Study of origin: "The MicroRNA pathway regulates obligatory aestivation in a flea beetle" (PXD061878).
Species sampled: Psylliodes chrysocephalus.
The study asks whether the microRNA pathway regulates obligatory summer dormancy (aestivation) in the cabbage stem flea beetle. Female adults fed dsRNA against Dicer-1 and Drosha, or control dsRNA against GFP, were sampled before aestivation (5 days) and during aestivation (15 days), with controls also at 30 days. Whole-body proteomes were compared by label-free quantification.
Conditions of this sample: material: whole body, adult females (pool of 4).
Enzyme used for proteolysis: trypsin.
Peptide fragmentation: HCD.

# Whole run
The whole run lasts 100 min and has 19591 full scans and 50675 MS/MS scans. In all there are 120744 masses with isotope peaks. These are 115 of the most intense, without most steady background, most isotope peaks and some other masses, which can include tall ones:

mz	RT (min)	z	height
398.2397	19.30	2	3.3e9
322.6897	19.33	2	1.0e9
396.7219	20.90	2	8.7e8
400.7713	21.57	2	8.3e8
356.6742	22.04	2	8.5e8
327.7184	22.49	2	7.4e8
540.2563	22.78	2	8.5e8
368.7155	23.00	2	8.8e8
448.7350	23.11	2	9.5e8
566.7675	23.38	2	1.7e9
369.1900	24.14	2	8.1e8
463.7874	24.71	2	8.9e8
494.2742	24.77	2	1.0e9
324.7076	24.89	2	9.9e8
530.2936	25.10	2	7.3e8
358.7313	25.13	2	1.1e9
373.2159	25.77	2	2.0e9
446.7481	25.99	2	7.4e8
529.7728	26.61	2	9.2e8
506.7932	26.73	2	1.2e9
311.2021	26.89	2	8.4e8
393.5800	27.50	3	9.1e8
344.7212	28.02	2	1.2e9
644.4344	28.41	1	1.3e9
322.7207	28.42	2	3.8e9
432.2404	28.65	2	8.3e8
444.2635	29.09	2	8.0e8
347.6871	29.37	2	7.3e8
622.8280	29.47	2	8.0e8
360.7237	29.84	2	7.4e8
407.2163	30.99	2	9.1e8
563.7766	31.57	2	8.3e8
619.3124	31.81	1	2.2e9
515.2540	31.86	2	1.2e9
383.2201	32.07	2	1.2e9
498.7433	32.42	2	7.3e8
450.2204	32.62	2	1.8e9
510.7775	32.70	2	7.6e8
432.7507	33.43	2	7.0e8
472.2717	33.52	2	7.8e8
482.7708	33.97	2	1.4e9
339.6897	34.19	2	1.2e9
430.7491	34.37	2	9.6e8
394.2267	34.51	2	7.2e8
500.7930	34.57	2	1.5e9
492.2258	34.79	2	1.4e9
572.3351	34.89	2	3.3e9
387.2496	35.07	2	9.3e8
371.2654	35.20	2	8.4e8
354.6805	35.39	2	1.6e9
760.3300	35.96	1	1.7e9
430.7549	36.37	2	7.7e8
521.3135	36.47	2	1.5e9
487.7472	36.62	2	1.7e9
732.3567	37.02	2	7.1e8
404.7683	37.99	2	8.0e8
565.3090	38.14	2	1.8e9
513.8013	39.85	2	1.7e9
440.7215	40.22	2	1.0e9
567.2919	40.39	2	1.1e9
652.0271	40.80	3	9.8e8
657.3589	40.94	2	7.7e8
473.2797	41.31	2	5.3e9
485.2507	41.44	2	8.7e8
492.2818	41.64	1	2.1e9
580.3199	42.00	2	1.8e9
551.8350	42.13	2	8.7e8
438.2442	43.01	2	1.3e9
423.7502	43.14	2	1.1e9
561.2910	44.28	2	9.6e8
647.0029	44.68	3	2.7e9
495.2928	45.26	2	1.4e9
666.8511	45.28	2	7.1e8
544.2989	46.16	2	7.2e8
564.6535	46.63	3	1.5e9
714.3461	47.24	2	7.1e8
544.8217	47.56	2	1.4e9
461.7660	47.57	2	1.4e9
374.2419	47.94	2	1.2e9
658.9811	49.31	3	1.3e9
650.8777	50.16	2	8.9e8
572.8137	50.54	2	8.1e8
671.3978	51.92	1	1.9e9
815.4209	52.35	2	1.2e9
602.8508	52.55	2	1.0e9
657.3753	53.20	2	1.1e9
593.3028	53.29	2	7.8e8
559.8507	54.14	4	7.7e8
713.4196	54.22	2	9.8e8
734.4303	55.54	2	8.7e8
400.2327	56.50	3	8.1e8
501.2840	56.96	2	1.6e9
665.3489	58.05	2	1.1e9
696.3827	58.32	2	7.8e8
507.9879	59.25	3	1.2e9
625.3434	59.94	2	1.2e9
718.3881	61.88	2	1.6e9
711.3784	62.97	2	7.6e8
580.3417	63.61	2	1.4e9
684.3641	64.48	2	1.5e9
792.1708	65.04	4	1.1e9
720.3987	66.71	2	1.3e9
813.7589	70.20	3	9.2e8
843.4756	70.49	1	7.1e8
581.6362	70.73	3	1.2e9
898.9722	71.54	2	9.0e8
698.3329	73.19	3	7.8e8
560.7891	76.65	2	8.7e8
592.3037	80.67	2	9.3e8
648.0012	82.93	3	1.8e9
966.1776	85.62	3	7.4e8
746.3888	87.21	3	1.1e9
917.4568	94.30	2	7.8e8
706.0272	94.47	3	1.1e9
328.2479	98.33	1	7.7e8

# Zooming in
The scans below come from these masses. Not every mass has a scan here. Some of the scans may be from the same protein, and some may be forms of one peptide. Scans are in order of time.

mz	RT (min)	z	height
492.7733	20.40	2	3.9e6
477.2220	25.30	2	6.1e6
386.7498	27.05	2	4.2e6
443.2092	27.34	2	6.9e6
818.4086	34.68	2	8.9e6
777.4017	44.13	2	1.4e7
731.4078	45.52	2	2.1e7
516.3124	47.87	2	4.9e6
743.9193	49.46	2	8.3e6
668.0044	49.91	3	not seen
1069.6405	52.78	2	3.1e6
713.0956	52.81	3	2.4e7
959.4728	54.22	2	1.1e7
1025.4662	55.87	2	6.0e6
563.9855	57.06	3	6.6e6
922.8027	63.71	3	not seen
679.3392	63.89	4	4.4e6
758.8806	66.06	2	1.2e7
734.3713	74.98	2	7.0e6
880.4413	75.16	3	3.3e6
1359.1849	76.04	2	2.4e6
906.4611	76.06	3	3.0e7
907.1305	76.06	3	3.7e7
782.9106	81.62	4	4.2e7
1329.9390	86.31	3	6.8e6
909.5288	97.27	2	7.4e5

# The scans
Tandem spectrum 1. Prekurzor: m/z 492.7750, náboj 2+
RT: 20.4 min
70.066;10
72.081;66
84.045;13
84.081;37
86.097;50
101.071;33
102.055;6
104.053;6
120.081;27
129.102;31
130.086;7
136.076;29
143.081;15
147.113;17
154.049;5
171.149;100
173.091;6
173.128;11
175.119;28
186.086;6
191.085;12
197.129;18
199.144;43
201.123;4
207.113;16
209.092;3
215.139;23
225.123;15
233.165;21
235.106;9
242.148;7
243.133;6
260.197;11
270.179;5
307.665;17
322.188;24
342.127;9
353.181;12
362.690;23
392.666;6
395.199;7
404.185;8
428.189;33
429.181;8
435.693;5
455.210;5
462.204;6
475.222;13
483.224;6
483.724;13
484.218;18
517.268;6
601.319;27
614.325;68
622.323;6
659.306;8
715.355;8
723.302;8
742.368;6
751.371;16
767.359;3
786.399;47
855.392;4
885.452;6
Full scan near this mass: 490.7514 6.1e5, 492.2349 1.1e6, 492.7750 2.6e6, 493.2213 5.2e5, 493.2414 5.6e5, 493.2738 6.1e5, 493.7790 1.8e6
Ions assigned: 70.066 -> immonium P, 72.081 -> immonium V, 84.045 -> immonium E-H2O, 84.081 -> immonium K-NH3, 86.097 -> immonium L/I, 102.055 -> immonium E, 129.102 -> y1-H2O, 130.086 -> y1-NH3, 147.113 -> y1, 171.149 -> a2, 199.144 -> b2, 260.197 -> y2, 270.179 -> b3, 342.127 -> internal PDE, 601.319 -> y5, 786.399 -> y7
Candidate sequences:
- VVANPDELK: 0.90

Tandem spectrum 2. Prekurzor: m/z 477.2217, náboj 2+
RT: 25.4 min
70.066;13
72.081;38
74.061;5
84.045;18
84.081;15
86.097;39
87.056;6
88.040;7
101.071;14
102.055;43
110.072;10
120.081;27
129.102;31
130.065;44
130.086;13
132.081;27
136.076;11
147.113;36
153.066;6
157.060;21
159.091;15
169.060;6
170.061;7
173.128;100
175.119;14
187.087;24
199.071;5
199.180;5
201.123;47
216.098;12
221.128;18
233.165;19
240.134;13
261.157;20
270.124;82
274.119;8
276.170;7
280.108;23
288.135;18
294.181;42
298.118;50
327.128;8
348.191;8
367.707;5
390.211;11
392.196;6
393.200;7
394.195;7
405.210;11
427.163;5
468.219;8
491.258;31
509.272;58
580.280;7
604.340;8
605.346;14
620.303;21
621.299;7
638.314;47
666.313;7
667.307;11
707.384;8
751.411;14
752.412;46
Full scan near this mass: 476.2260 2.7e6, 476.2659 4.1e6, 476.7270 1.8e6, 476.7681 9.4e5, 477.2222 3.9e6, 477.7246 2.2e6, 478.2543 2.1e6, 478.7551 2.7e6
Ions assigned: 84.045 -> immonium E-H2O, 84.081 -> immonium K-NH3, 101.071 -> immonium Q, 102.055 -> a1, 120.081 -> immonium F, 129.102 -> y1-H2O, 130.086 -> y1-NH3, 147.113 -> y1, 159.091 -> immonium W, 276.170 -> y2-H2O, 288.135 -> a2, 294.181 -> y2, 298.118 -> b2-H2O, 405.210 -> y3-NH3, 427.163 -> b3-H2O, 468.219 -> precursor-H2O^2, 491.258 -> y4-H2O, 509.272 -> y4, 620.303 -> y5-H2O, 621.299 -> y5-NH3, 638.314 -> y5
Candidate sequences:
- EWESQFK: 0.98

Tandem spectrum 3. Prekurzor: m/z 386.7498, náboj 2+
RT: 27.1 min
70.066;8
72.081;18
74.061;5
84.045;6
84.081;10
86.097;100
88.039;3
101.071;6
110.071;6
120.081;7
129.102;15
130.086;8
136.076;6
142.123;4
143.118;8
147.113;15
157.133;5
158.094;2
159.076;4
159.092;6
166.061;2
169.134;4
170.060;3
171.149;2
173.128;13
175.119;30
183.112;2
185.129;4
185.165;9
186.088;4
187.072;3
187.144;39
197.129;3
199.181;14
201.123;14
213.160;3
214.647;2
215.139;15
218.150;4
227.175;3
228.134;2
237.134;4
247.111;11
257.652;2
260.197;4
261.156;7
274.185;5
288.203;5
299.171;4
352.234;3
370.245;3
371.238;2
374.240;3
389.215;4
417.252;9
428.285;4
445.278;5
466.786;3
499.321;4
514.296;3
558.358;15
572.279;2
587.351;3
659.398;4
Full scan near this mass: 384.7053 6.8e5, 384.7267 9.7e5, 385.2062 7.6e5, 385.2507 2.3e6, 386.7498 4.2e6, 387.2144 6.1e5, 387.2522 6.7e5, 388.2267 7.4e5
Ions assigned: 74.061 -> immonium T, 84.081 -> immonium K-NH3, 86.097 -> immonium L/I, 129.102 -> y1-H2O, 130.086 -> y1-NH3, 147.113 -> y1, 157.133 -> internal LA-CO, 185.129 -> internal LA, 187.144 -> a2, 197.129 -> b2-H2O, 215.139 -> b2, 228.134 -> internal LN, 261.156 -> y2, 299.171 -> internal ALN, 374.240 -> y3, 445.278 -> y4, 558.358 -> y5
Candidate sequences:
- LTLALNK: 0.45
- LTLAINK: 0.45

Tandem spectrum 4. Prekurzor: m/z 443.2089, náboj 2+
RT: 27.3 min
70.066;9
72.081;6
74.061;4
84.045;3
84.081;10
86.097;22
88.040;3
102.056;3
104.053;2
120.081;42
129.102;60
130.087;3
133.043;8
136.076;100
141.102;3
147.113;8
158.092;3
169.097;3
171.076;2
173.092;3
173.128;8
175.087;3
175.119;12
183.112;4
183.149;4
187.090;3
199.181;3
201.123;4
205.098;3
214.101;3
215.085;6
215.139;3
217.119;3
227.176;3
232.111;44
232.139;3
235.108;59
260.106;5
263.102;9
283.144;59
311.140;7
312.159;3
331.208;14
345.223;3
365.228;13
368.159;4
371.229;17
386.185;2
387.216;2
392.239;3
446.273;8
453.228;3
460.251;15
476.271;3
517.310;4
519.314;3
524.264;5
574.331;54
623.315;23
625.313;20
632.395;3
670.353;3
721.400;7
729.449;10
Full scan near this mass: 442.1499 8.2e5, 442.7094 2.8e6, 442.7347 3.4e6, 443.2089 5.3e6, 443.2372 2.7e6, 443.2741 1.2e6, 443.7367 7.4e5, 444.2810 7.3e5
Ions assigned: no ion series assigned
Candidate sequences: no peptide assigned
Part of the spectrum fits: YFGATIGR, 2+, precursor 442.73. Ions: 175.119 -> y1, 232.139 -> y2, 311.140 -> b2, 345.223 -> y3, 368.159 -> b3, 446.273 -> y4, 517.310 -> y5, 574.331 -> y6, 721.400 -> y7

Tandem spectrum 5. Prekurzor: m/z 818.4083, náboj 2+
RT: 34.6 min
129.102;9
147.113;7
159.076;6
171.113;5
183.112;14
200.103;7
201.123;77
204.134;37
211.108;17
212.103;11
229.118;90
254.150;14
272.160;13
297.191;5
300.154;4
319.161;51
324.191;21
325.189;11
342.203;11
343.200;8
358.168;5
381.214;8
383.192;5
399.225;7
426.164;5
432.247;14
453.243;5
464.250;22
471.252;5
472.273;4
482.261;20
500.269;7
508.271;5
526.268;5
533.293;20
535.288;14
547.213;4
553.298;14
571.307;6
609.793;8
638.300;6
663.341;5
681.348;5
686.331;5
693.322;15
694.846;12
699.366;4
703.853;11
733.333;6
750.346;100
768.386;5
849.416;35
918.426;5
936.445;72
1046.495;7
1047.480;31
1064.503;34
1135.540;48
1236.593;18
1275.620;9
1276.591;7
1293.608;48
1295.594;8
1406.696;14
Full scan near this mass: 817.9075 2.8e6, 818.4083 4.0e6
Ions assigned: 129.102 -> y1-H2O, 147.113 -> y1, 159.076 -> internal GT, 171.113 -> internal LG, 200.103 -> internal AQ, 201.123 -> a2, 204.134 -> y2, 211.108 -> b2-H2O, 229.118 -> b2, 254.150 -> internal LGT-H2O, 272.160 -> internal LGT, 319.161 -> y3, 324.191 -> b3-H2O, 342.203 -> b3, 343.200 -> internal LGTA, 381.214 -> b4-H2O, 399.225 -> b4, 432.247 -> y4, 482.261 -> b5-H2O, 500.269 -> b5, 533.293 -> y5, 553.298 -> b6-H2O, 571.307 -> b6, 609.793 -> y12-H2O^2, 638.300 -> y13-H2O^2, 681.348 -> b7-H2O, 693.322 -> y6, 694.846 -> y14-H2O^2, 699.366 -> b7, 703.853 -> y14^2, 750.346 -> y7, 768.386 -> b8-H2O, 849.416 -> y8, 918.426 -> y9-H2O, 936.445 -> y9, 1046.495 -> y10-H2O, 1047.480 -> y10-NH3, 1064.503 -> y10, 1135.540 -> y11, 1236.593 -> y12, 1276.591 -> y13-NH3, 1293.608 -> y13, 1406.696 -> y14
Candidate sequences:
- EVLGTAQSVGC[+57.0215]TIDGK as its M+1 isotope: 0.99

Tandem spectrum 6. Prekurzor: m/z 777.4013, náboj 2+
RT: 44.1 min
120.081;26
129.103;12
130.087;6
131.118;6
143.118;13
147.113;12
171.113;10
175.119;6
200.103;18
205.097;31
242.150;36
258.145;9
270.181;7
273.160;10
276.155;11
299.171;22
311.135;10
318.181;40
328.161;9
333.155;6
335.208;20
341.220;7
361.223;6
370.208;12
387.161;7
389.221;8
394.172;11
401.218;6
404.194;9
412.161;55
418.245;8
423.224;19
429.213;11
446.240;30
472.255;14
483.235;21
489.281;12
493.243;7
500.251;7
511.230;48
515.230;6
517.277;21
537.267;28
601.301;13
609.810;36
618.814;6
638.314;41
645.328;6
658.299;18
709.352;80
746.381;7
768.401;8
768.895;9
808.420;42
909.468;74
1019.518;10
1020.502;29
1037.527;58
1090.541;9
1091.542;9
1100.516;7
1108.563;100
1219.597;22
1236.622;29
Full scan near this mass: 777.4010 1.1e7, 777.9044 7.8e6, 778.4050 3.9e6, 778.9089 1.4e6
Ions assigned: 120.081 -> immonium F, 129.103 -> y1-H2O, 130.087 -> y1-NH3, 143.118 -> internal GI-CO, 147.113 -> y1, 171.113 -> internal GI, 200.103 -> internal QA, 205.097 -> b2, 242.150 -> internal IQ, 258.145 -> y2-H2O, 276.155 -> y2, 299.171 -> internal GIQ, 318.181 -> b3, 328.161 -> internal QAQ, 370.208 -> internal GIQA, 418.245 -> a4, 423.224 -> y3, 429.213 -> b4-NH3, 446.240 -> b4, 489.281 -> a5, 500.251 -> b5-NH3, 517.277 -> b5, 537.267 -> y4, 609.810 -> y11-H2O^2, 618.814 -> y11^2, 638.314 -> y5, 709.352 -> y6, 746.381 -> b7, 768.401 -> precursor-H2O^2, 768.895 -> precursor-NH3^2, 808.420 -> y7, 909.468 -> y8, 1019.518 -> y9-H2O, 1020.502 -> y9-NH3, 1037.527 -> y9, 1091.542 -> y10-NH3, 1108.563 -> y10, 1219.597 -> y11-NH3, 1236.622 -> y11
Candidate sequences:
- FGIQAQTVATNFEK: 0.99

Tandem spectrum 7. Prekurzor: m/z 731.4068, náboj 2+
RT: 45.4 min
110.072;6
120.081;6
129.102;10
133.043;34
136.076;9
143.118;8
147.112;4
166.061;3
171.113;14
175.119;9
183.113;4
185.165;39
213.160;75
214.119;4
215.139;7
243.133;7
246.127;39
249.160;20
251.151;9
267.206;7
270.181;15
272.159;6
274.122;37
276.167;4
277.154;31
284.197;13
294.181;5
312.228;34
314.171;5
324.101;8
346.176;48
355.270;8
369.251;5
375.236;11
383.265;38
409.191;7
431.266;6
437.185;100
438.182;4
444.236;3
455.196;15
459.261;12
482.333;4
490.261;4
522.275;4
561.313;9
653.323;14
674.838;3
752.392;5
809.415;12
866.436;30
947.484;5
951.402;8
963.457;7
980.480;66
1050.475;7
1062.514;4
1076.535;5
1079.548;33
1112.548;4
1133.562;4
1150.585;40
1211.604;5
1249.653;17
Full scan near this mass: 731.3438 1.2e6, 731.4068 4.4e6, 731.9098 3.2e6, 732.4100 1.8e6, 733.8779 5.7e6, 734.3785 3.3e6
Ions assigned: 136.076 -> immonium Y, 143.118 -> internal VA-CO, 171.113 -> internal VA, 175.119 -> y1, 185.165 -> a2, 213.160 -> b2, 214.119 -> internal VN, 270.181 -> internal VAV, 276.167 -> y2, 284.197 -> internal LVA, 312.228 -> b3, 355.270 -> a4, 375.236 -> y3, 383.265 -> b4, 482.333 -> b5, 490.261 -> y4, 653.323 -> y5, 752.392 -> y6, 809.415 -> y7, 866.436 -> y8, 963.457 -> y9-NH3, 980.480 -> y9, 1062.514 -> y10-NH3, 1079.548 -> y10, 1133.562 -> y11-NH3, 1150.585 -> y11, 1249.653 -> y12
Candidate sequences:
- VLVAVNGGVYDVTR: 0.99

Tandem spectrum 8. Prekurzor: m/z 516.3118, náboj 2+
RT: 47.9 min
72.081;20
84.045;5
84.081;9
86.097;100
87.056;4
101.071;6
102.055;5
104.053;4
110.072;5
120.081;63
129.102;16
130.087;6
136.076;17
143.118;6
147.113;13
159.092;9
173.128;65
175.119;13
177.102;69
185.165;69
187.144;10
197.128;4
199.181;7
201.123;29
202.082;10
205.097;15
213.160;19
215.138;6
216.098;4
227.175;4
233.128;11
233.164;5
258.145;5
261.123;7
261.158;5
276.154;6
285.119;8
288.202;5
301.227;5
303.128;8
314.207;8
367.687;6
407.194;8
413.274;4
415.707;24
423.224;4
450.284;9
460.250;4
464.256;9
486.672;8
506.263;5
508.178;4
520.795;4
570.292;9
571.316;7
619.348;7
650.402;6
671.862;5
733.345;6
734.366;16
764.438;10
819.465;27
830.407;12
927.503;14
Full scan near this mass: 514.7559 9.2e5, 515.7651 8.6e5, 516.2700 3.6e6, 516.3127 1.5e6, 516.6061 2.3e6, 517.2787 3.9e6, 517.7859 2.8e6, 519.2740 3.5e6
Ions assigned: 72.081 -> immonium V, 84.045 -> immonium E-H2O, 84.081 -> immonium K-NH3, 86.097 -> immonium L/I, 102.055 -> immonium E, 104.053 -> immonium M, 129.102 -> y1-H2O, 130.087 -> y1-NH3, 147.113 -> y1, 185.165 -> a2, 213.160 -> b2, 258.145 -> y2-H2O, 276.154 -> y2, 314.207 -> internal SIL, 407.194 -> y3, 413.274 -> b4, 506.263 -> y4, 619.348 -> y5, 819.465 -> y7
Candidate sequences:
- LVSILVMEK: 0.99
Likely co-fragmented peptide: GFSNTIYNSIFKR, 3+, precursor 516.27. Ions: 175.119 -> y1, 205.097 -> b2, 450.284 -> y3, 650.402 -> y5, 764.438 -> y6, 927.503 -> y7

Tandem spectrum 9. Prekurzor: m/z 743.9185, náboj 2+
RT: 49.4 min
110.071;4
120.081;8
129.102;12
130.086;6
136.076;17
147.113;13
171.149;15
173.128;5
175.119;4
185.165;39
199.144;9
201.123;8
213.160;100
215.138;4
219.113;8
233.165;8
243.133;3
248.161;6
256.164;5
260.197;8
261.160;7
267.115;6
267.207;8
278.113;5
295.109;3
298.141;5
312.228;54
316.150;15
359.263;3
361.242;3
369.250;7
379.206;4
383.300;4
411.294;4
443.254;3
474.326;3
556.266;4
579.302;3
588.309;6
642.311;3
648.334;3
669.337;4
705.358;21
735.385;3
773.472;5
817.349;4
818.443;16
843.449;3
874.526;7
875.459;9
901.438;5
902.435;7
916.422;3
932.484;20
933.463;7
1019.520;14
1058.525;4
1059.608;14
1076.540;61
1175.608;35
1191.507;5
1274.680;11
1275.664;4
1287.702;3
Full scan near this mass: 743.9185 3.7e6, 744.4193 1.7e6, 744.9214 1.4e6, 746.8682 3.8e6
Ions assigned: 129.102 -> y1-H2O, 130.086 -> y1-NH3, 147.113 -> y1, 171.149 -> internal VV-CO, 185.165 -> a2, 199.144 -> internal VV, 213.160 -> b2, 256.164 -> internal VVG, 260.197 -> y2, 312.228 -> b3, 359.263 -> y3, 369.250 -> internal LVVG, 383.300 -> a4, 411.294 -> b4, 579.302 -> y12-H2O^2, 588.309 -> y12^2, 648.334 -> y5, 705.358 -> y6, 818.443 -> y7, 875.459 -> y8, 932.484 -> y9, 1019.520 -> y10, 1058.525 -> y11-H2O, 1076.540 -> y11, 1175.608 -> y12, 1274.680 -> y13
Candidate sequences:
- VLVVGSGGIGC[+57.0215]EVLK: 0.99
Likely co-fragmented peptide: LSDLGQTGEILITK, 2+, precursor 744.42. Ions: 201.123 -> b2, 248.161 -> y2, 316.150 -> b3, 361.242 -> y3, 474.326 -> y4, 773.472 -> y7, 874.526 -> y8, 1059.608 -> y10

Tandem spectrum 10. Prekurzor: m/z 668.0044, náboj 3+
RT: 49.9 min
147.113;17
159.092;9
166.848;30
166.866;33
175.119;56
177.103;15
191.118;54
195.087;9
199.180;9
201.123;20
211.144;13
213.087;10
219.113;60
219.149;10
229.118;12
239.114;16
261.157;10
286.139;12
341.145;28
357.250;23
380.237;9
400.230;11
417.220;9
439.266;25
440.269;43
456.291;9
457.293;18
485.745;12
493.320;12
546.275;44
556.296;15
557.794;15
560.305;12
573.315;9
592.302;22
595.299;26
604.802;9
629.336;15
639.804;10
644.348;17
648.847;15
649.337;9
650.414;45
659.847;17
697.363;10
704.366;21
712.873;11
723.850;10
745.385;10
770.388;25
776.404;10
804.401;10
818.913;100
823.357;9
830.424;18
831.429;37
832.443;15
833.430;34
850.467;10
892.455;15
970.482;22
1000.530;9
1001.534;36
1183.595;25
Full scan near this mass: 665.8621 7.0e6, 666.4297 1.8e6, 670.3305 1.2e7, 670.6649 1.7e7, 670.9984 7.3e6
Ions assigned: 175.119 -> y1, 191.118 -> a2, 195.087 -> internal HG, 213.087 -> internal PD, 219.113 -> b2, 341.145 -> internal PDQ, 400.230 -> y3, 417.220 -> y8^2, 485.745 -> y9^2, 546.275 -> y16^3, 592.302 -> y12^2, 595.299 -> y17^3, 629.336 -> y6, 648.847 -> y13^2, 704.366 -> y14-NH3^2, 712.873 -> y14^2, 770.388 -> y15^2, 776.404 -> y7, 818.913 -> y16^2, 833.430 -> y8, 892.455 -> y17^2, 970.482 -> y9, 1183.595 -> y12
Candidate sequences:
- AFFPDQIGGVHGFGTAPQR: 0.99

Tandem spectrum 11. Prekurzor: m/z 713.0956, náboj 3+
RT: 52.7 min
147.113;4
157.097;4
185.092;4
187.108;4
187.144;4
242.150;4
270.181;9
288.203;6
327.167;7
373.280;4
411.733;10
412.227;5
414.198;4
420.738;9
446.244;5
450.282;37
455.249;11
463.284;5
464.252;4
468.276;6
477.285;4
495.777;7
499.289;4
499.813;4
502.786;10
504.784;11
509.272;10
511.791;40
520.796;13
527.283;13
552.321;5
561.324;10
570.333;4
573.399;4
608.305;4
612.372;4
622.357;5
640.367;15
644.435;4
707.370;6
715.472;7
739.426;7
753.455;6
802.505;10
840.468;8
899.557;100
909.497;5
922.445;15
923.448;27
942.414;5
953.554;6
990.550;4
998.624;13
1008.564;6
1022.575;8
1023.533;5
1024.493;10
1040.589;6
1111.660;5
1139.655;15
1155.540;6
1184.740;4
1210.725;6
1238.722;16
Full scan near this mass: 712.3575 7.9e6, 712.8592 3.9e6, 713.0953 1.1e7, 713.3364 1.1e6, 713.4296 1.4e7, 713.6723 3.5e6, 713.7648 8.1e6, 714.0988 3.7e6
Ions assigned: 147.113 -> y1, 157.097 -> internal PS-CO, 185.092 -> internal PS, 187.144 -> y3^2, 242.150 -> b2, 327.167 -> internal PSAA, 373.280 -> y3, 414.198 -> internal PSAAS, 450.282 -> y9^2, 499.813 -> y10^2, 504.784 -> b9-H2O^2, 527.283 -> internal PSAASL, 561.324 -> b10-H2O^2, 570.333 -> b10^2, 573.399 -> y5, 644.435 -> y6, 715.472 -> y7, 802.505 -> y8, 899.557 -> y9, 998.624 -> y10, 1008.564 -> b9-H2O, 1111.660 -> a10, 1139.655 -> b10, 1210.725 -> a11, 1238.722 -> b11
Candidate sequences:
- IQNRQATITIVPSAASLIIK: 0.70

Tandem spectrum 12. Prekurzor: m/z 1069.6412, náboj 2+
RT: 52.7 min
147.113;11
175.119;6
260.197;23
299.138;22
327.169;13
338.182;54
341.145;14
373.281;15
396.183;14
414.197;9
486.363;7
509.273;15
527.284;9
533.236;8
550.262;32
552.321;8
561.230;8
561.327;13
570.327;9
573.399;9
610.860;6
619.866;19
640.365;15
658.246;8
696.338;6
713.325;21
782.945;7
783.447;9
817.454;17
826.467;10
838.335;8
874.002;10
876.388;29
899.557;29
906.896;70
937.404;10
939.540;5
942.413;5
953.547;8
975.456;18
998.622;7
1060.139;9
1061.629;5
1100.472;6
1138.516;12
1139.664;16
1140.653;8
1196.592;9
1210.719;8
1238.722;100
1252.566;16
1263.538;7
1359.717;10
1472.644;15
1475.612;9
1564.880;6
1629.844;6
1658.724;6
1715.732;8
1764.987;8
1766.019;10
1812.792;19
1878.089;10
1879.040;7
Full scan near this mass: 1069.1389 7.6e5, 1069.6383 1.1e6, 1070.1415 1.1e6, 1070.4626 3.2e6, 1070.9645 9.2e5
Ions assigned: 147.113 -> y1, 260.197 -> y2, 327.169 -> internal PSAA, 338.182 -> b3-H2O, 373.281 -> y3, 414.197 -> internal PSAAS, 486.363 -> y4, 527.284 -> internal PSAASL, 573.399 -> y5, 610.860 -> b11-H2O^2, 619.866 -> b11^2, 782.945 -> b15^2, 783.447 -> b15^2 M+1, 817.454 -> b16-H2O^2, 826.467 -> b16^2, 874.002 -> b17-H2O^2, 899.557 -> y9, 939.540 -> b18^2, 1060.139 -> precursor-H2O^2, 1238.722 -> b11, 1564.880 -> b15, 1764.987 -> b17, 1878.089 -> b18
Candidate sequences:
- IQNRQATITVIPSAASLIIK as its M+1 isotope: 0.60
- IQNRQATITIVPSAASLIIK as its M+1 isotope: 0.30

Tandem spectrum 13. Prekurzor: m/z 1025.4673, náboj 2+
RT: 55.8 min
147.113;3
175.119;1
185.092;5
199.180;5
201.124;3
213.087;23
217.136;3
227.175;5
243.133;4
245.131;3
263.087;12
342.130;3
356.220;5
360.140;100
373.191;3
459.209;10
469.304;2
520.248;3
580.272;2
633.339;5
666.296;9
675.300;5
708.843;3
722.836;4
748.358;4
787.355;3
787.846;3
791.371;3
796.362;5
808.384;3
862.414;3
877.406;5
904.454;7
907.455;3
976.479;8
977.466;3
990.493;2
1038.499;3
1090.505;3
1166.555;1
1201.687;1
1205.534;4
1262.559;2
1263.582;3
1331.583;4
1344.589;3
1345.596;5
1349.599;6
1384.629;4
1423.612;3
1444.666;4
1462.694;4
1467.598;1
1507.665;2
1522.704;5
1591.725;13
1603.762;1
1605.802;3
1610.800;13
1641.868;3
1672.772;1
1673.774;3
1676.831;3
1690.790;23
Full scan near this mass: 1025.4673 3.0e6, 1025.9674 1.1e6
Ions assigned: 185.092 -> internal PD-CO, 201.124 -> internal SI, 213.087 -> internal PD, 243.133 -> internal IE, 263.087 -> y2, 342.130 -> y3-H2O, 360.140 -> y3, 459.209 -> y4, 520.248 -> b5, 633.339 -> b6, 666.296 -> b13-H2O^2, 675.300 -> b13^2, 722.836 -> b14-H2O^2, 748.358 -> b7, 787.355 -> b15-H2O^2, 787.846 -> b15-NH3^2, 796.362 -> b15^2, 877.406 -> b8, 976.479 -> b9, 1090.505 -> b10, 1205.534 -> b11, 1262.559 -> b12, 1331.583 -> b13-H2O, 1349.599 -> b13, 1444.666 -> b14-H2O, 1462.694 -> b14, 1591.725 -> b15, 1672.772 -> b16-H2O, 1673.774 -> b16-NH3, 1690.790 -> b16
Candidate sequences:
- APHDVIDEVNDGSIEVPDE: 0.99

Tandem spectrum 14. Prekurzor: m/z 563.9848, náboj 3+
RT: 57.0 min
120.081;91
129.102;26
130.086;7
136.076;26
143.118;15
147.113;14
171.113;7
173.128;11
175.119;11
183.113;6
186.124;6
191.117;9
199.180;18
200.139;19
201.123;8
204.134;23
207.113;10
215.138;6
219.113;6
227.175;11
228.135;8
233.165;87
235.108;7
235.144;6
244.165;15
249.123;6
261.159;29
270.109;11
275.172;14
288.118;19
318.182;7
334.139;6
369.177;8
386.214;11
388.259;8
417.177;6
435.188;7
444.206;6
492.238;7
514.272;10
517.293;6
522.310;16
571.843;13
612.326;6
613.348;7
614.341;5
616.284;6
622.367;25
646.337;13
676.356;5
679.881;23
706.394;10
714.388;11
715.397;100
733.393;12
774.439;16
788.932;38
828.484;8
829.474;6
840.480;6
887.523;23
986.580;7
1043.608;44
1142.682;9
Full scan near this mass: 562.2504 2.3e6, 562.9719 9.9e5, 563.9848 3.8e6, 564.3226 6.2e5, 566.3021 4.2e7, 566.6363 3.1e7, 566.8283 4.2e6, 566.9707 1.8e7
Ions assigned: 120.081 -> immonium F, 129.102 -> y1-H2O, 130.086 -> y1-NH3, 147.113 -> y1, 173.128 -> internal TV-CO, 183.113 -> internal TV-H2O, 186.124 -> y2-H2O, 191.117 -> internal FA-CO, 201.123 -> internal TV, 204.134 -> y2, 219.113 -> internal FA, 233.165 -> a2, 261.159 -> b2, 270.109 -> internal ADT-H2O, 275.172 -> y3, 288.118 -> internal ADT, 334.139 -> internal FAD, 388.259 -> y4, 435.188 -> internal FADT, 517.293 -> y5, 522.310 -> y10^2, 571.843 -> y11^2, 622.367 -> y12^2, 646.337 -> y6, 679.881 -> y13^2, 706.394 -> y14-H2O^2, 715.397 -> y14^2, 774.439 -> y7, 788.932 -> y15^2, 887.523 -> y8, 986.580 -> y9, 1043.608 -> y10, 1142.682 -> y11
Candidate sequences:
- IFADTVGVLKEELAGK: 0.99

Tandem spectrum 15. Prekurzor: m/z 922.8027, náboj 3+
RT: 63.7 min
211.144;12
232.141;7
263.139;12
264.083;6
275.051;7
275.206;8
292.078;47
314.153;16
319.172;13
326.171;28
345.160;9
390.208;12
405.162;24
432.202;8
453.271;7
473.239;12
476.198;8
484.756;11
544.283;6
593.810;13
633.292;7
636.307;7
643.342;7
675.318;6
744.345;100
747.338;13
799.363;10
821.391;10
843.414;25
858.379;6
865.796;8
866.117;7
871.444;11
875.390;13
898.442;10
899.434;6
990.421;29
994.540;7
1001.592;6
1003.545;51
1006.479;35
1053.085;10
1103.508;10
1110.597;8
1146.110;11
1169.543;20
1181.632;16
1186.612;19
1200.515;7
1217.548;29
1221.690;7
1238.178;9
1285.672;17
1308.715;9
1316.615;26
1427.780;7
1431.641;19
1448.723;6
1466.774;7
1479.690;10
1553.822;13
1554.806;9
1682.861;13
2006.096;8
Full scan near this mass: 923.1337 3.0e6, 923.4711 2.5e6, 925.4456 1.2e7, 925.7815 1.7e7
Ions assigned: 264.083 -> a2, 275.206 -> y2, 292.078 -> b2, 345.160 -> internal C[+57.0215]LA, 405.162 -> b3, 453.271 -> internal PLIE, 476.198 -> b4, 858.379 -> b8, 994.540 -> y19-H2O^2, 1001.592 -> y9, 1003.545 -> y19^2, 1053.085 -> y20^2, 1110.597 -> y21^2, 1146.110 -> y22^2, 1181.632 -> y23^2, 1221.690 -> y11, 1238.178 -> y24^2, 1308.715 -> y12, 1466.774 -> y14, 1553.822 -> y15, 1682.861 -> y16, 2006.096 -> y19
Candidate sequences:
- MC[+57.0215]LAADVPLIESGTSGYSGQVELIKK: 0.99
Likely co-fragmented peptide: KSAVAAIDDPFAVYVNLDQNNEASGR, 3+, precursor 922.12. Ions: 232.141 -> y2, 319.172 -> y3, 390.208 -> y4, 633.292 -> y6, 747.338 -> y7, 990.421 -> y9, 1103.508 -> y10, 1186.612 -> b12, 1217.548 -> y11, 1285.672 -> b13, 1316.615 -> y12, 1479.690 -> y13

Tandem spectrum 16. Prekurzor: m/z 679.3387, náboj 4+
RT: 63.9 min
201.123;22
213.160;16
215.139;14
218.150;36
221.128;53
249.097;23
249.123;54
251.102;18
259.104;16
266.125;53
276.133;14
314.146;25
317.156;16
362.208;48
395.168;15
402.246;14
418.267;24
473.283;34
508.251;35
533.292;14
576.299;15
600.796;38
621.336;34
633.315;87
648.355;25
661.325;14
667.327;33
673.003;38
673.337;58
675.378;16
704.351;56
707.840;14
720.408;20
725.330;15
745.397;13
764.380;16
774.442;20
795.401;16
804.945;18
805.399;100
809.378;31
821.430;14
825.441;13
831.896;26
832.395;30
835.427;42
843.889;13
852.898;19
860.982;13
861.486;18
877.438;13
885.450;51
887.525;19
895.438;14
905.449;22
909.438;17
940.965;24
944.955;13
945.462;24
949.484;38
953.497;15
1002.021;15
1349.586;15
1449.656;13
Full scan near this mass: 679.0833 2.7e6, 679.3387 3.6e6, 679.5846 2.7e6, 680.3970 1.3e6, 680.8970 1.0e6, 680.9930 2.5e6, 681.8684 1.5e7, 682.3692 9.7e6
Ions assigned: 221.128 -> a2, 249.123 -> b2, 362.208 -> b3, 402.246 -> y3, 473.283 -> y4, 633.315 -> y5, 673.337 -> b11^2, 704.351 -> y6, 805.399 -> y7, 809.378 -> b21^3, 831.896 -> b14^2, 832.395 -> b14^2 M+1
Candidate sequences:
- TFLVWDKDDKPAMDFVTAC[+57.0215]ANIR as its M+1 isotope: 0.90

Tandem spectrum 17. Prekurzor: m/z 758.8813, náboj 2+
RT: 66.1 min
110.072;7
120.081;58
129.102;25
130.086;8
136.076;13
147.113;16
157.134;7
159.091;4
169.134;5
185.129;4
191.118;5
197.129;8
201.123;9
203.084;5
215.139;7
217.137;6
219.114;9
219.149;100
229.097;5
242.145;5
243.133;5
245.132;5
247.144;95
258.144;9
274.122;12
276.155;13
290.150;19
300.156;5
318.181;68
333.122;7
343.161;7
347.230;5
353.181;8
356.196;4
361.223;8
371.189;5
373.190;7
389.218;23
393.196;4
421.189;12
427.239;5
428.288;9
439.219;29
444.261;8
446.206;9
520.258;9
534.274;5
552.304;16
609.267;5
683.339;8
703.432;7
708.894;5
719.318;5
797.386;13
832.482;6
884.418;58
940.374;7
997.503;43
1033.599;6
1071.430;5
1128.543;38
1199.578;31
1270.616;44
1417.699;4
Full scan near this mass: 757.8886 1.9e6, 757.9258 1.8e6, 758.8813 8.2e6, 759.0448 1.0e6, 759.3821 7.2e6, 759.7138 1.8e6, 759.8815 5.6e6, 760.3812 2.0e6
Ions assigned: 120.081 -> immonium F, 129.102 -> y1-H2O, 130.086 -> y1-NH3, 136.076 -> immonium Y, 147.113 -> y1, 191.118 -> internal FA-CO, 201.123 -> internal IS, 203.084 -> internal AM, 217.137 -> internal MI-CO, 219.114 -> internal FA, 219.149 -> a2, 245.132 -> internal MI, 247.144 -> b2, 258.144 -> y2-H2O, 274.122 -> internal AAM, 276.155 -> y2, 290.150 -> internal FAA, 318.181 -> b3, 333.122 -> internal SNM, 361.223 -> a4, 389.218 -> b4, 421.189 -> internal FAAM, 439.219 -> y3, 446.206 -> internal MISN, 520.258 -> b5, 552.304 -> y4, 683.339 -> y5, 797.386 -> y6, 884.418 -> y7, 997.503 -> y8, 1128.543 -> y9, 1199.578 -> y10, 1270.616 -> y11
Candidate sequences:
- VFAAMISNMLYEK: 0.99

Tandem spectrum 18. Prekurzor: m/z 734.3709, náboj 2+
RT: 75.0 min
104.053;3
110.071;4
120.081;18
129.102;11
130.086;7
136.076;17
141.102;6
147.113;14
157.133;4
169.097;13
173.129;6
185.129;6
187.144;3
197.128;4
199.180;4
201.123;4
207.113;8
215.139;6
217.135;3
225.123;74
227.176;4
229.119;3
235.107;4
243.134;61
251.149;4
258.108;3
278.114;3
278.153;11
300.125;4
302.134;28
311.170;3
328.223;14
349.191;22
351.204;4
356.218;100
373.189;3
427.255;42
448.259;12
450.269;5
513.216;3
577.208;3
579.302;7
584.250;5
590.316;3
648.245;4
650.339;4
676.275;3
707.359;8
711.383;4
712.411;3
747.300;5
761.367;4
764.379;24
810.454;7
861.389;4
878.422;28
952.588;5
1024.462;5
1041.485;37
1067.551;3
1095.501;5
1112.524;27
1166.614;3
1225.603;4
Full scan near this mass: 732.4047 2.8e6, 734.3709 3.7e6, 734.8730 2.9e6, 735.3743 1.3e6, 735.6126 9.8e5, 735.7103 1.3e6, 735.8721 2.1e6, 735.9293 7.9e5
Ions assigned: 104.053 -> immonium M, 129.102 -> y1-H2O, 130.086 -> y1-NH3, 136.076 -> immonium Y, 147.113 -> y1, 157.133 -> internal LA-CO, 185.129 -> internal LA, 199.180 -> internal IL-CO, 207.113 -> internal AY-CO, 215.139 -> a2, 225.123 -> b2-H2O, 227.176 -> internal IL, 235.107 -> internal AY, 243.134 -> b2, 278.114 -> internal YN, 278.153 -> y2, 328.223 -> a3, 349.191 -> y3, 356.218 -> b3, 373.189 -> internal AMVA, 427.255 -> b4, 448.259 -> y4, 579.302 -> y5, 590.316 -> b5, 650.339 -> y6, 707.359 -> y7, 764.379 -> y8, 861.389 -> y9-NH3, 878.422 -> y9, 1024.462 -> y10-NH3, 1041.485 -> y10, 1095.501 -> y11-NH3, 1112.524 -> y11, 1225.603 -> y12
Candidate sequences:
- [+42.0106]-SILAYNGGAMVAMK: 0.99

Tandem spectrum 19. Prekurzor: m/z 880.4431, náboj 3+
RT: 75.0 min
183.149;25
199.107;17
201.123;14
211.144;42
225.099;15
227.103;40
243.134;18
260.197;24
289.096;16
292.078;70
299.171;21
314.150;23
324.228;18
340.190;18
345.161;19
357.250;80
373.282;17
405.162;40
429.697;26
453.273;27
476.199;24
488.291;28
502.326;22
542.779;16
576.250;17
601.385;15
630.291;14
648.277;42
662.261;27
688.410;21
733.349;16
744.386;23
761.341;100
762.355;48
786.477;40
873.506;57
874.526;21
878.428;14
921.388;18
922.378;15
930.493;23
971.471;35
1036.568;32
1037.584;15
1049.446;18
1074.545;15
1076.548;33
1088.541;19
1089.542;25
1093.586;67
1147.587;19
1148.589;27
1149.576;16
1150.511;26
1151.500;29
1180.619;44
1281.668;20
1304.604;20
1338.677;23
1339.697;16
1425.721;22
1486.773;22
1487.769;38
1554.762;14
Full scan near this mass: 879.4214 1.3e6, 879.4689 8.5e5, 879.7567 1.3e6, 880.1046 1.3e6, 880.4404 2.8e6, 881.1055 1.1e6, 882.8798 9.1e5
Ions assigned: 183.149 -> internal PL-CO, 211.144 -> internal PL, 243.134 -> internal IE, 260.197 -> y2, 292.078 -> b2, 324.228 -> internal PLI, 345.161 -> internal C[+57.0215]LA, 373.282 -> y3, 405.162 -> b3, 453.273 -> internal PLIE, 476.199 -> b4, 502.326 -> y4, 601.385 -> y5, 662.261 -> b6, 786.477 -> y7, 873.506 -> y8, 930.493 -> y18-H2O^2, 971.471 -> b9, 1036.568 -> y9, 1093.586 -> y10, 1180.619 -> y11, 1281.668 -> y12, 1338.677 -> y13, 1425.721 -> y14, 1554.762 -> y15
Candidate sequences:
- MC[+57.0215]LAADVPLIESGTSGYSGQVELIK as its M+1 isotope: 0.99

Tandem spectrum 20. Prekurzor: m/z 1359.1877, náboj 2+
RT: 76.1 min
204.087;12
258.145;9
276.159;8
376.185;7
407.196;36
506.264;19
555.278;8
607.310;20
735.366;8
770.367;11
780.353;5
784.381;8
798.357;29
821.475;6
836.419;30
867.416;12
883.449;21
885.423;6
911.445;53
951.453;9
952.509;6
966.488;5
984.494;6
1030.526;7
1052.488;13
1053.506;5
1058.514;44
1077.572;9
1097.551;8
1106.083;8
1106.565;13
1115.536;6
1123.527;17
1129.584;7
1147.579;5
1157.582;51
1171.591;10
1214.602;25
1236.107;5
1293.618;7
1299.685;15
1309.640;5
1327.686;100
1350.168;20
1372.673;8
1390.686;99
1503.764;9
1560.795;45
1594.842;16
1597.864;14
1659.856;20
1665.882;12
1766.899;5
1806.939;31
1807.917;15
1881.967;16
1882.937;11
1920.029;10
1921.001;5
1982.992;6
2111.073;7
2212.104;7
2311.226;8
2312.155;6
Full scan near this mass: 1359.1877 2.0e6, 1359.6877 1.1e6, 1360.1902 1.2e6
Ions assigned: 258.145 -> y2-H2O, 276.159 -> y2, 376.185 -> b3, 407.196 -> y3, 506.264 -> y4, 555.278 -> internal PGLATD, 607.310 -> y5, 735.366 -> y6, 770.367 -> a7, 780.353 -> b7-H2O, 798.357 -> b7, 836.419 -> y7, 883.449 -> a8, 911.445 -> b8, 951.453 -> y8, 1052.488 -> y9, 1058.514 -> b9, 1077.572 -> y20^2, 1097.551 -> b21-H2O^2, 1106.083 -> y21^2, 1106.565 -> b21^2, 1123.527 -> y10, 1129.584 -> a10, 1147.579 -> b22-NH3^2, 1157.582 -> b10, 1171.591 -> y22^2, 1214.602 -> b11, 1236.107 -> y23^2, 1293.618 -> y12, 1299.685 -> a12, 1309.640 -> y24^2, 1327.686 -> b12, 1350.168 -> precursor-H2O^2, 1372.673 -> y13-H2O, 1390.686 -> y13, 1503.764 -> y14, 1560.795 -> y15, 1594.842 -> b15, 1659.856 -> y16, 1665.882 -> b16, 1766.899 -> b17, 1806.939 -> y17, 1881.967 -> b18, 1920.029 -> y18, 1982.992 -> b19, 2111.073 -> b20, 2212.104 -> b21
Candidate sequences:
- VFEMGPHLFVGLPGLATDTQTVMEK: 0.99

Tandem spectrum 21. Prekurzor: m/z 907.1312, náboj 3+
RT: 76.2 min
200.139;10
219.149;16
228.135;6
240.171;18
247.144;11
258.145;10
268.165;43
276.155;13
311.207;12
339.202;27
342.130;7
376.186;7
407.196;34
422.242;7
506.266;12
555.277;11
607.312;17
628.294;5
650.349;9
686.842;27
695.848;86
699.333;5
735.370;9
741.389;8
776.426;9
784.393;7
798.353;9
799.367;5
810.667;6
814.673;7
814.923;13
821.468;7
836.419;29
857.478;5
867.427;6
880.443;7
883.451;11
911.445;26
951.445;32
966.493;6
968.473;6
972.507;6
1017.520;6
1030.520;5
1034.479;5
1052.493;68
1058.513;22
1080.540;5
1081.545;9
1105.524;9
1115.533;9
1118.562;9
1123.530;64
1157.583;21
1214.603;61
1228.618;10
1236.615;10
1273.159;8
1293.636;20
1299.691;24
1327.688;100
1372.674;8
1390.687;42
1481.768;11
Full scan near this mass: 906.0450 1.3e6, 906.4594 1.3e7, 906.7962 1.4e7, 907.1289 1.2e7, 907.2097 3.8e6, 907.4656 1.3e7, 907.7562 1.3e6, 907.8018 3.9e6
Ions assigned: 219.149 -> a2, 247.144 -> b2, 258.145 -> y2-H2O, 268.165 -> internal GLP, 276.155 -> y2, 339.202 -> internal PGLA, 376.186 -> b3, 407.196 -> y3, 506.266 -> y4, 555.277 -> internal PGLATD, 607.312 -> y5, 686.842 -> y13-H2O^2, 695.848 -> y13^2, 735.370 -> y6, 741.389 -> b14^2, 836.419 -> y7, 883.451 -> a8, 911.445 -> b8, 951.445 -> y8, 1030.520 -> a9, 1034.479 -> y9-H2O, 1052.493 -> y9, 1058.513 -> b9, 1105.524 -> y10-H2O, 1123.530 -> y10, 1157.583 -> b10, 1214.603 -> b11, 1236.615 -> y11, 1293.636 -> y12, 1299.691 -> a12, 1327.688 -> b12, 1372.674 -> y13-H2O, 1390.687 -> y13, 1481.768 -> b14
Candidate sequences:
- VFEMGPHLFVGLPGLATDTQTVMEK as its M+2 isotope: 0.99

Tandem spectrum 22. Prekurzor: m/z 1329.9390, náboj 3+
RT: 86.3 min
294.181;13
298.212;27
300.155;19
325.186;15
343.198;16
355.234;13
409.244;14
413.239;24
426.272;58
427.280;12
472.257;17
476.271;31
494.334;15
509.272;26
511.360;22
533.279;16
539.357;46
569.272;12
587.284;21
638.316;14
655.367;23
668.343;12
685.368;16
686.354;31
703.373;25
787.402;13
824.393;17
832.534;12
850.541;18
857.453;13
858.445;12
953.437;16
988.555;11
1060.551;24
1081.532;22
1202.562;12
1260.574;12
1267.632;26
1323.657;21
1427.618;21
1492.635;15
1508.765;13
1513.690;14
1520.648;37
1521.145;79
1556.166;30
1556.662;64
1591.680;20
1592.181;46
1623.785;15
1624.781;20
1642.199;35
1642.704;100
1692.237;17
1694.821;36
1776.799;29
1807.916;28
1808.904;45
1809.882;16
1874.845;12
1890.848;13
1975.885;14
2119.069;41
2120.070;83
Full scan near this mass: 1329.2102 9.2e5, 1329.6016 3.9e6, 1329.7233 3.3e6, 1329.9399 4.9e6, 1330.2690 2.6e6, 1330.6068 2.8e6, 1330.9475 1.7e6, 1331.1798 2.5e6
Ions assigned: 294.181 -> y2, 325.186 -> b4-H2O, 343.198 -> b4, 472.257 -> b5-H2O, 509.272 -> y4, 587.284 -> b6-NH3, 638.316 -> y5, 685.368 -> b7-H2O, 686.354 -> b7-NH3, 703.373 -> b7, 787.402 -> b8-NH3, 824.393 -> y6, 857.453 -> b9-H2O, 858.445 -> b9-NH3, 953.437 -> y7, 1081.532 -> y8, 1202.562 -> y20^2, 1267.632 -> y10, 1427.618 -> y24^2, 1513.690 -> y12, 1520.648 -> y26^2, 1521.145 -> y26^2 M+1, 1556.166 -> y27^2, 1556.662 -> y27^2 M+1, 1591.680 -> y28^2, 1592.181 -> y28^2 M+1, 1642.199 -> y29^2, 1642.704 -> y29^2 M+1, 1874.845 -> y15, 1975.885 -> y16
Candidate sequences:
- GLATFNVTAAGEGYDDLSDLTTMEMDSVKEWESQFK as its M+2 isotope: 0.90

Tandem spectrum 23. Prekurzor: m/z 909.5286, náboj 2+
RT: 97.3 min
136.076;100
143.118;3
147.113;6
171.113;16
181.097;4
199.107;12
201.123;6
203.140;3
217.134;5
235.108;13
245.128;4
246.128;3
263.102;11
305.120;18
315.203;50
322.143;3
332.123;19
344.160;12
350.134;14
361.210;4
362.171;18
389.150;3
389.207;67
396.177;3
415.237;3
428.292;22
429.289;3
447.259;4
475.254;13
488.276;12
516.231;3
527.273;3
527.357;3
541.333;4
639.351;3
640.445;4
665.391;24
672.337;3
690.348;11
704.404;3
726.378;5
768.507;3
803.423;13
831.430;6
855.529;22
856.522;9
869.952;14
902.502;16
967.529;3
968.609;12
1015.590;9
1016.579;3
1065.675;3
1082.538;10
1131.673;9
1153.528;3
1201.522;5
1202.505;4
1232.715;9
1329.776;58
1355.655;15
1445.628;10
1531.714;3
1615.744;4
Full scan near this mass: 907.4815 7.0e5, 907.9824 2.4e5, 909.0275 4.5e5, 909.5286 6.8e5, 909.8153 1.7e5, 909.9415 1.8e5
Ions assigned: no ion series assigned
Candidate sequences: unknown

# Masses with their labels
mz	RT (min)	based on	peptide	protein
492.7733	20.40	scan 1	VVANPDELK	SUMO-activating enzyme subunit (A0A9P0GBM9)
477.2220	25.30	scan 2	EWESQFK	Cytochrome b5 heme-binding domain-containing protein (A0A9P0GAU6)
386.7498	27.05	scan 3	LTLALNK (I or L uncertain)	Serpin domain-containing protein (A0A9P0D9C2)
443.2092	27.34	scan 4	unknown	-
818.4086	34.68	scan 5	EVLGTAQSVGC[+57.0215]TIDGK as its M+1 isotope	Large ribosomal subunit protein uL11 (A0A9P0D3H5)
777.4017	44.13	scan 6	FGIQAQTVATNFEK	Proteasome subunit beta (A0A9P0GF49)
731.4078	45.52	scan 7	VLVAVNGGVYDVTR	Cytochrome b5 heme-binding domain-containing protein (A0A9P0GAU6)
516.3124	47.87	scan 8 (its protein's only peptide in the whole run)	LVSILVMEK	Rho GTPase-activating protein 1 (A0A9P0C844) (rests on one peptide)
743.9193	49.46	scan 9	VLVVGSGGIGC[+57.0215]EVLK	SUMO-activating enzyme subunit (A0A9P0GBM9)
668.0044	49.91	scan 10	AFFPDQIGGVHGFGTAPQR	Derlin (A0A9P0G952)
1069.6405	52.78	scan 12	IQNRQATITVIPSAASLIIK as its M+1 isotope (uncertain)	a variant or close relative of Large ribosomal subunit protein uL11 (A0A9P0D3H5), if the peptide is right
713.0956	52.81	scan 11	IQNRQATITIVPSAASLIIK (uncertain)	-
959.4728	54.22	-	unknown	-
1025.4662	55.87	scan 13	APHDVIDEVNDGSIEVPDE	Large ribosomal subunit protein uL11 (A0A9P0D3H5)
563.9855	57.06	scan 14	IFADTVGVLKEELAGK	SUMO-activating enzyme subunit (A0A9P0GBM9)
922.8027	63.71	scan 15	MC[+57.0215]LAADVPLIESGTSGYSGQVELIKK	SUMO-activating enzyme subunit (A0A9P0GBM9)
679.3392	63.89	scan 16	TFLVWDKDDKPAMDFVTAC[+57.0215]ANIR as its M+1 isotope	SUMO-activating enzyme subunit (A0A9P0GBM9)
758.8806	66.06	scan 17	VFAAMISNMLYEK	Proteasome subunit beta (A0A9P0GF49)
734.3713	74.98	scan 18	[+42.0106]-SILAYNGGAMVAMK	Proteasome subunit beta (A0A9P0GF49)
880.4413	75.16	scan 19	MC[+57.0215]LAADVPLIESGTSGYSGQVELIK as its M+1 isotope	SUMO-activating enzyme subunit (A0A9P0GBM9)
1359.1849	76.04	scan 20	VFEMGPHLFVGLPGLATDTQTVMEK	Proteasome subunit beta (A0A9P0GF49)
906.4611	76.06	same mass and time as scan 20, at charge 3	VFEMGPHLFVGLPGLATDTQTVMEK	Proteasome subunit beta (A0A9P0GF49)
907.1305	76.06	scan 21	VFEMGPHLFVGLPGLATDTQTVMEK as its M+2 isotope	Proteasome subunit beta (A0A9P0GF49)
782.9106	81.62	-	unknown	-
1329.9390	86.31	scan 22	GLATFNVTAAGEGYDDLSDLTTMEMDSVKEWESQFK as its M+2 isotope	Cytochrome b5 heme-binding domain-containing protein (A0A9P0GAU6)
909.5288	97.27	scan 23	unknown	-

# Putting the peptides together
- Scans 1, 9, 14, 15, 16 and 19: 6 peptides of SUMO-activating enzyme subunit (PSYICH_LOCUS6009, A0A9P0GBM9). These scans cover residues 14-28, 122-147, 306-344 and 529-537 of its 599 residues.
- Scans 2, 7 and 22: 3 peptides of Cytochrome b5 heme-binding domain-containing protein (PSYICH_LOCUS7240, A0A9P0GAU6). These scans cover residues 88-101 and 123-158 of its 202 residues.
- Scans 5 and 13: 2 peptides of Large ribosomal subunit protein uL11 (PSYICH_LOCUS11507, A0A9P0D3H5). These scans cover residues 131-165 of its 165 residues. Scan 12 may belong here too.
- Scans 6, 17, 18, 20 and 21: 4 peptides of Proteasome subunit beta (PSYICH_LOCUS8273, A0A9P0GF49). These scans cover residues 2-15, 28-66 and 86-98 of its 205 residues.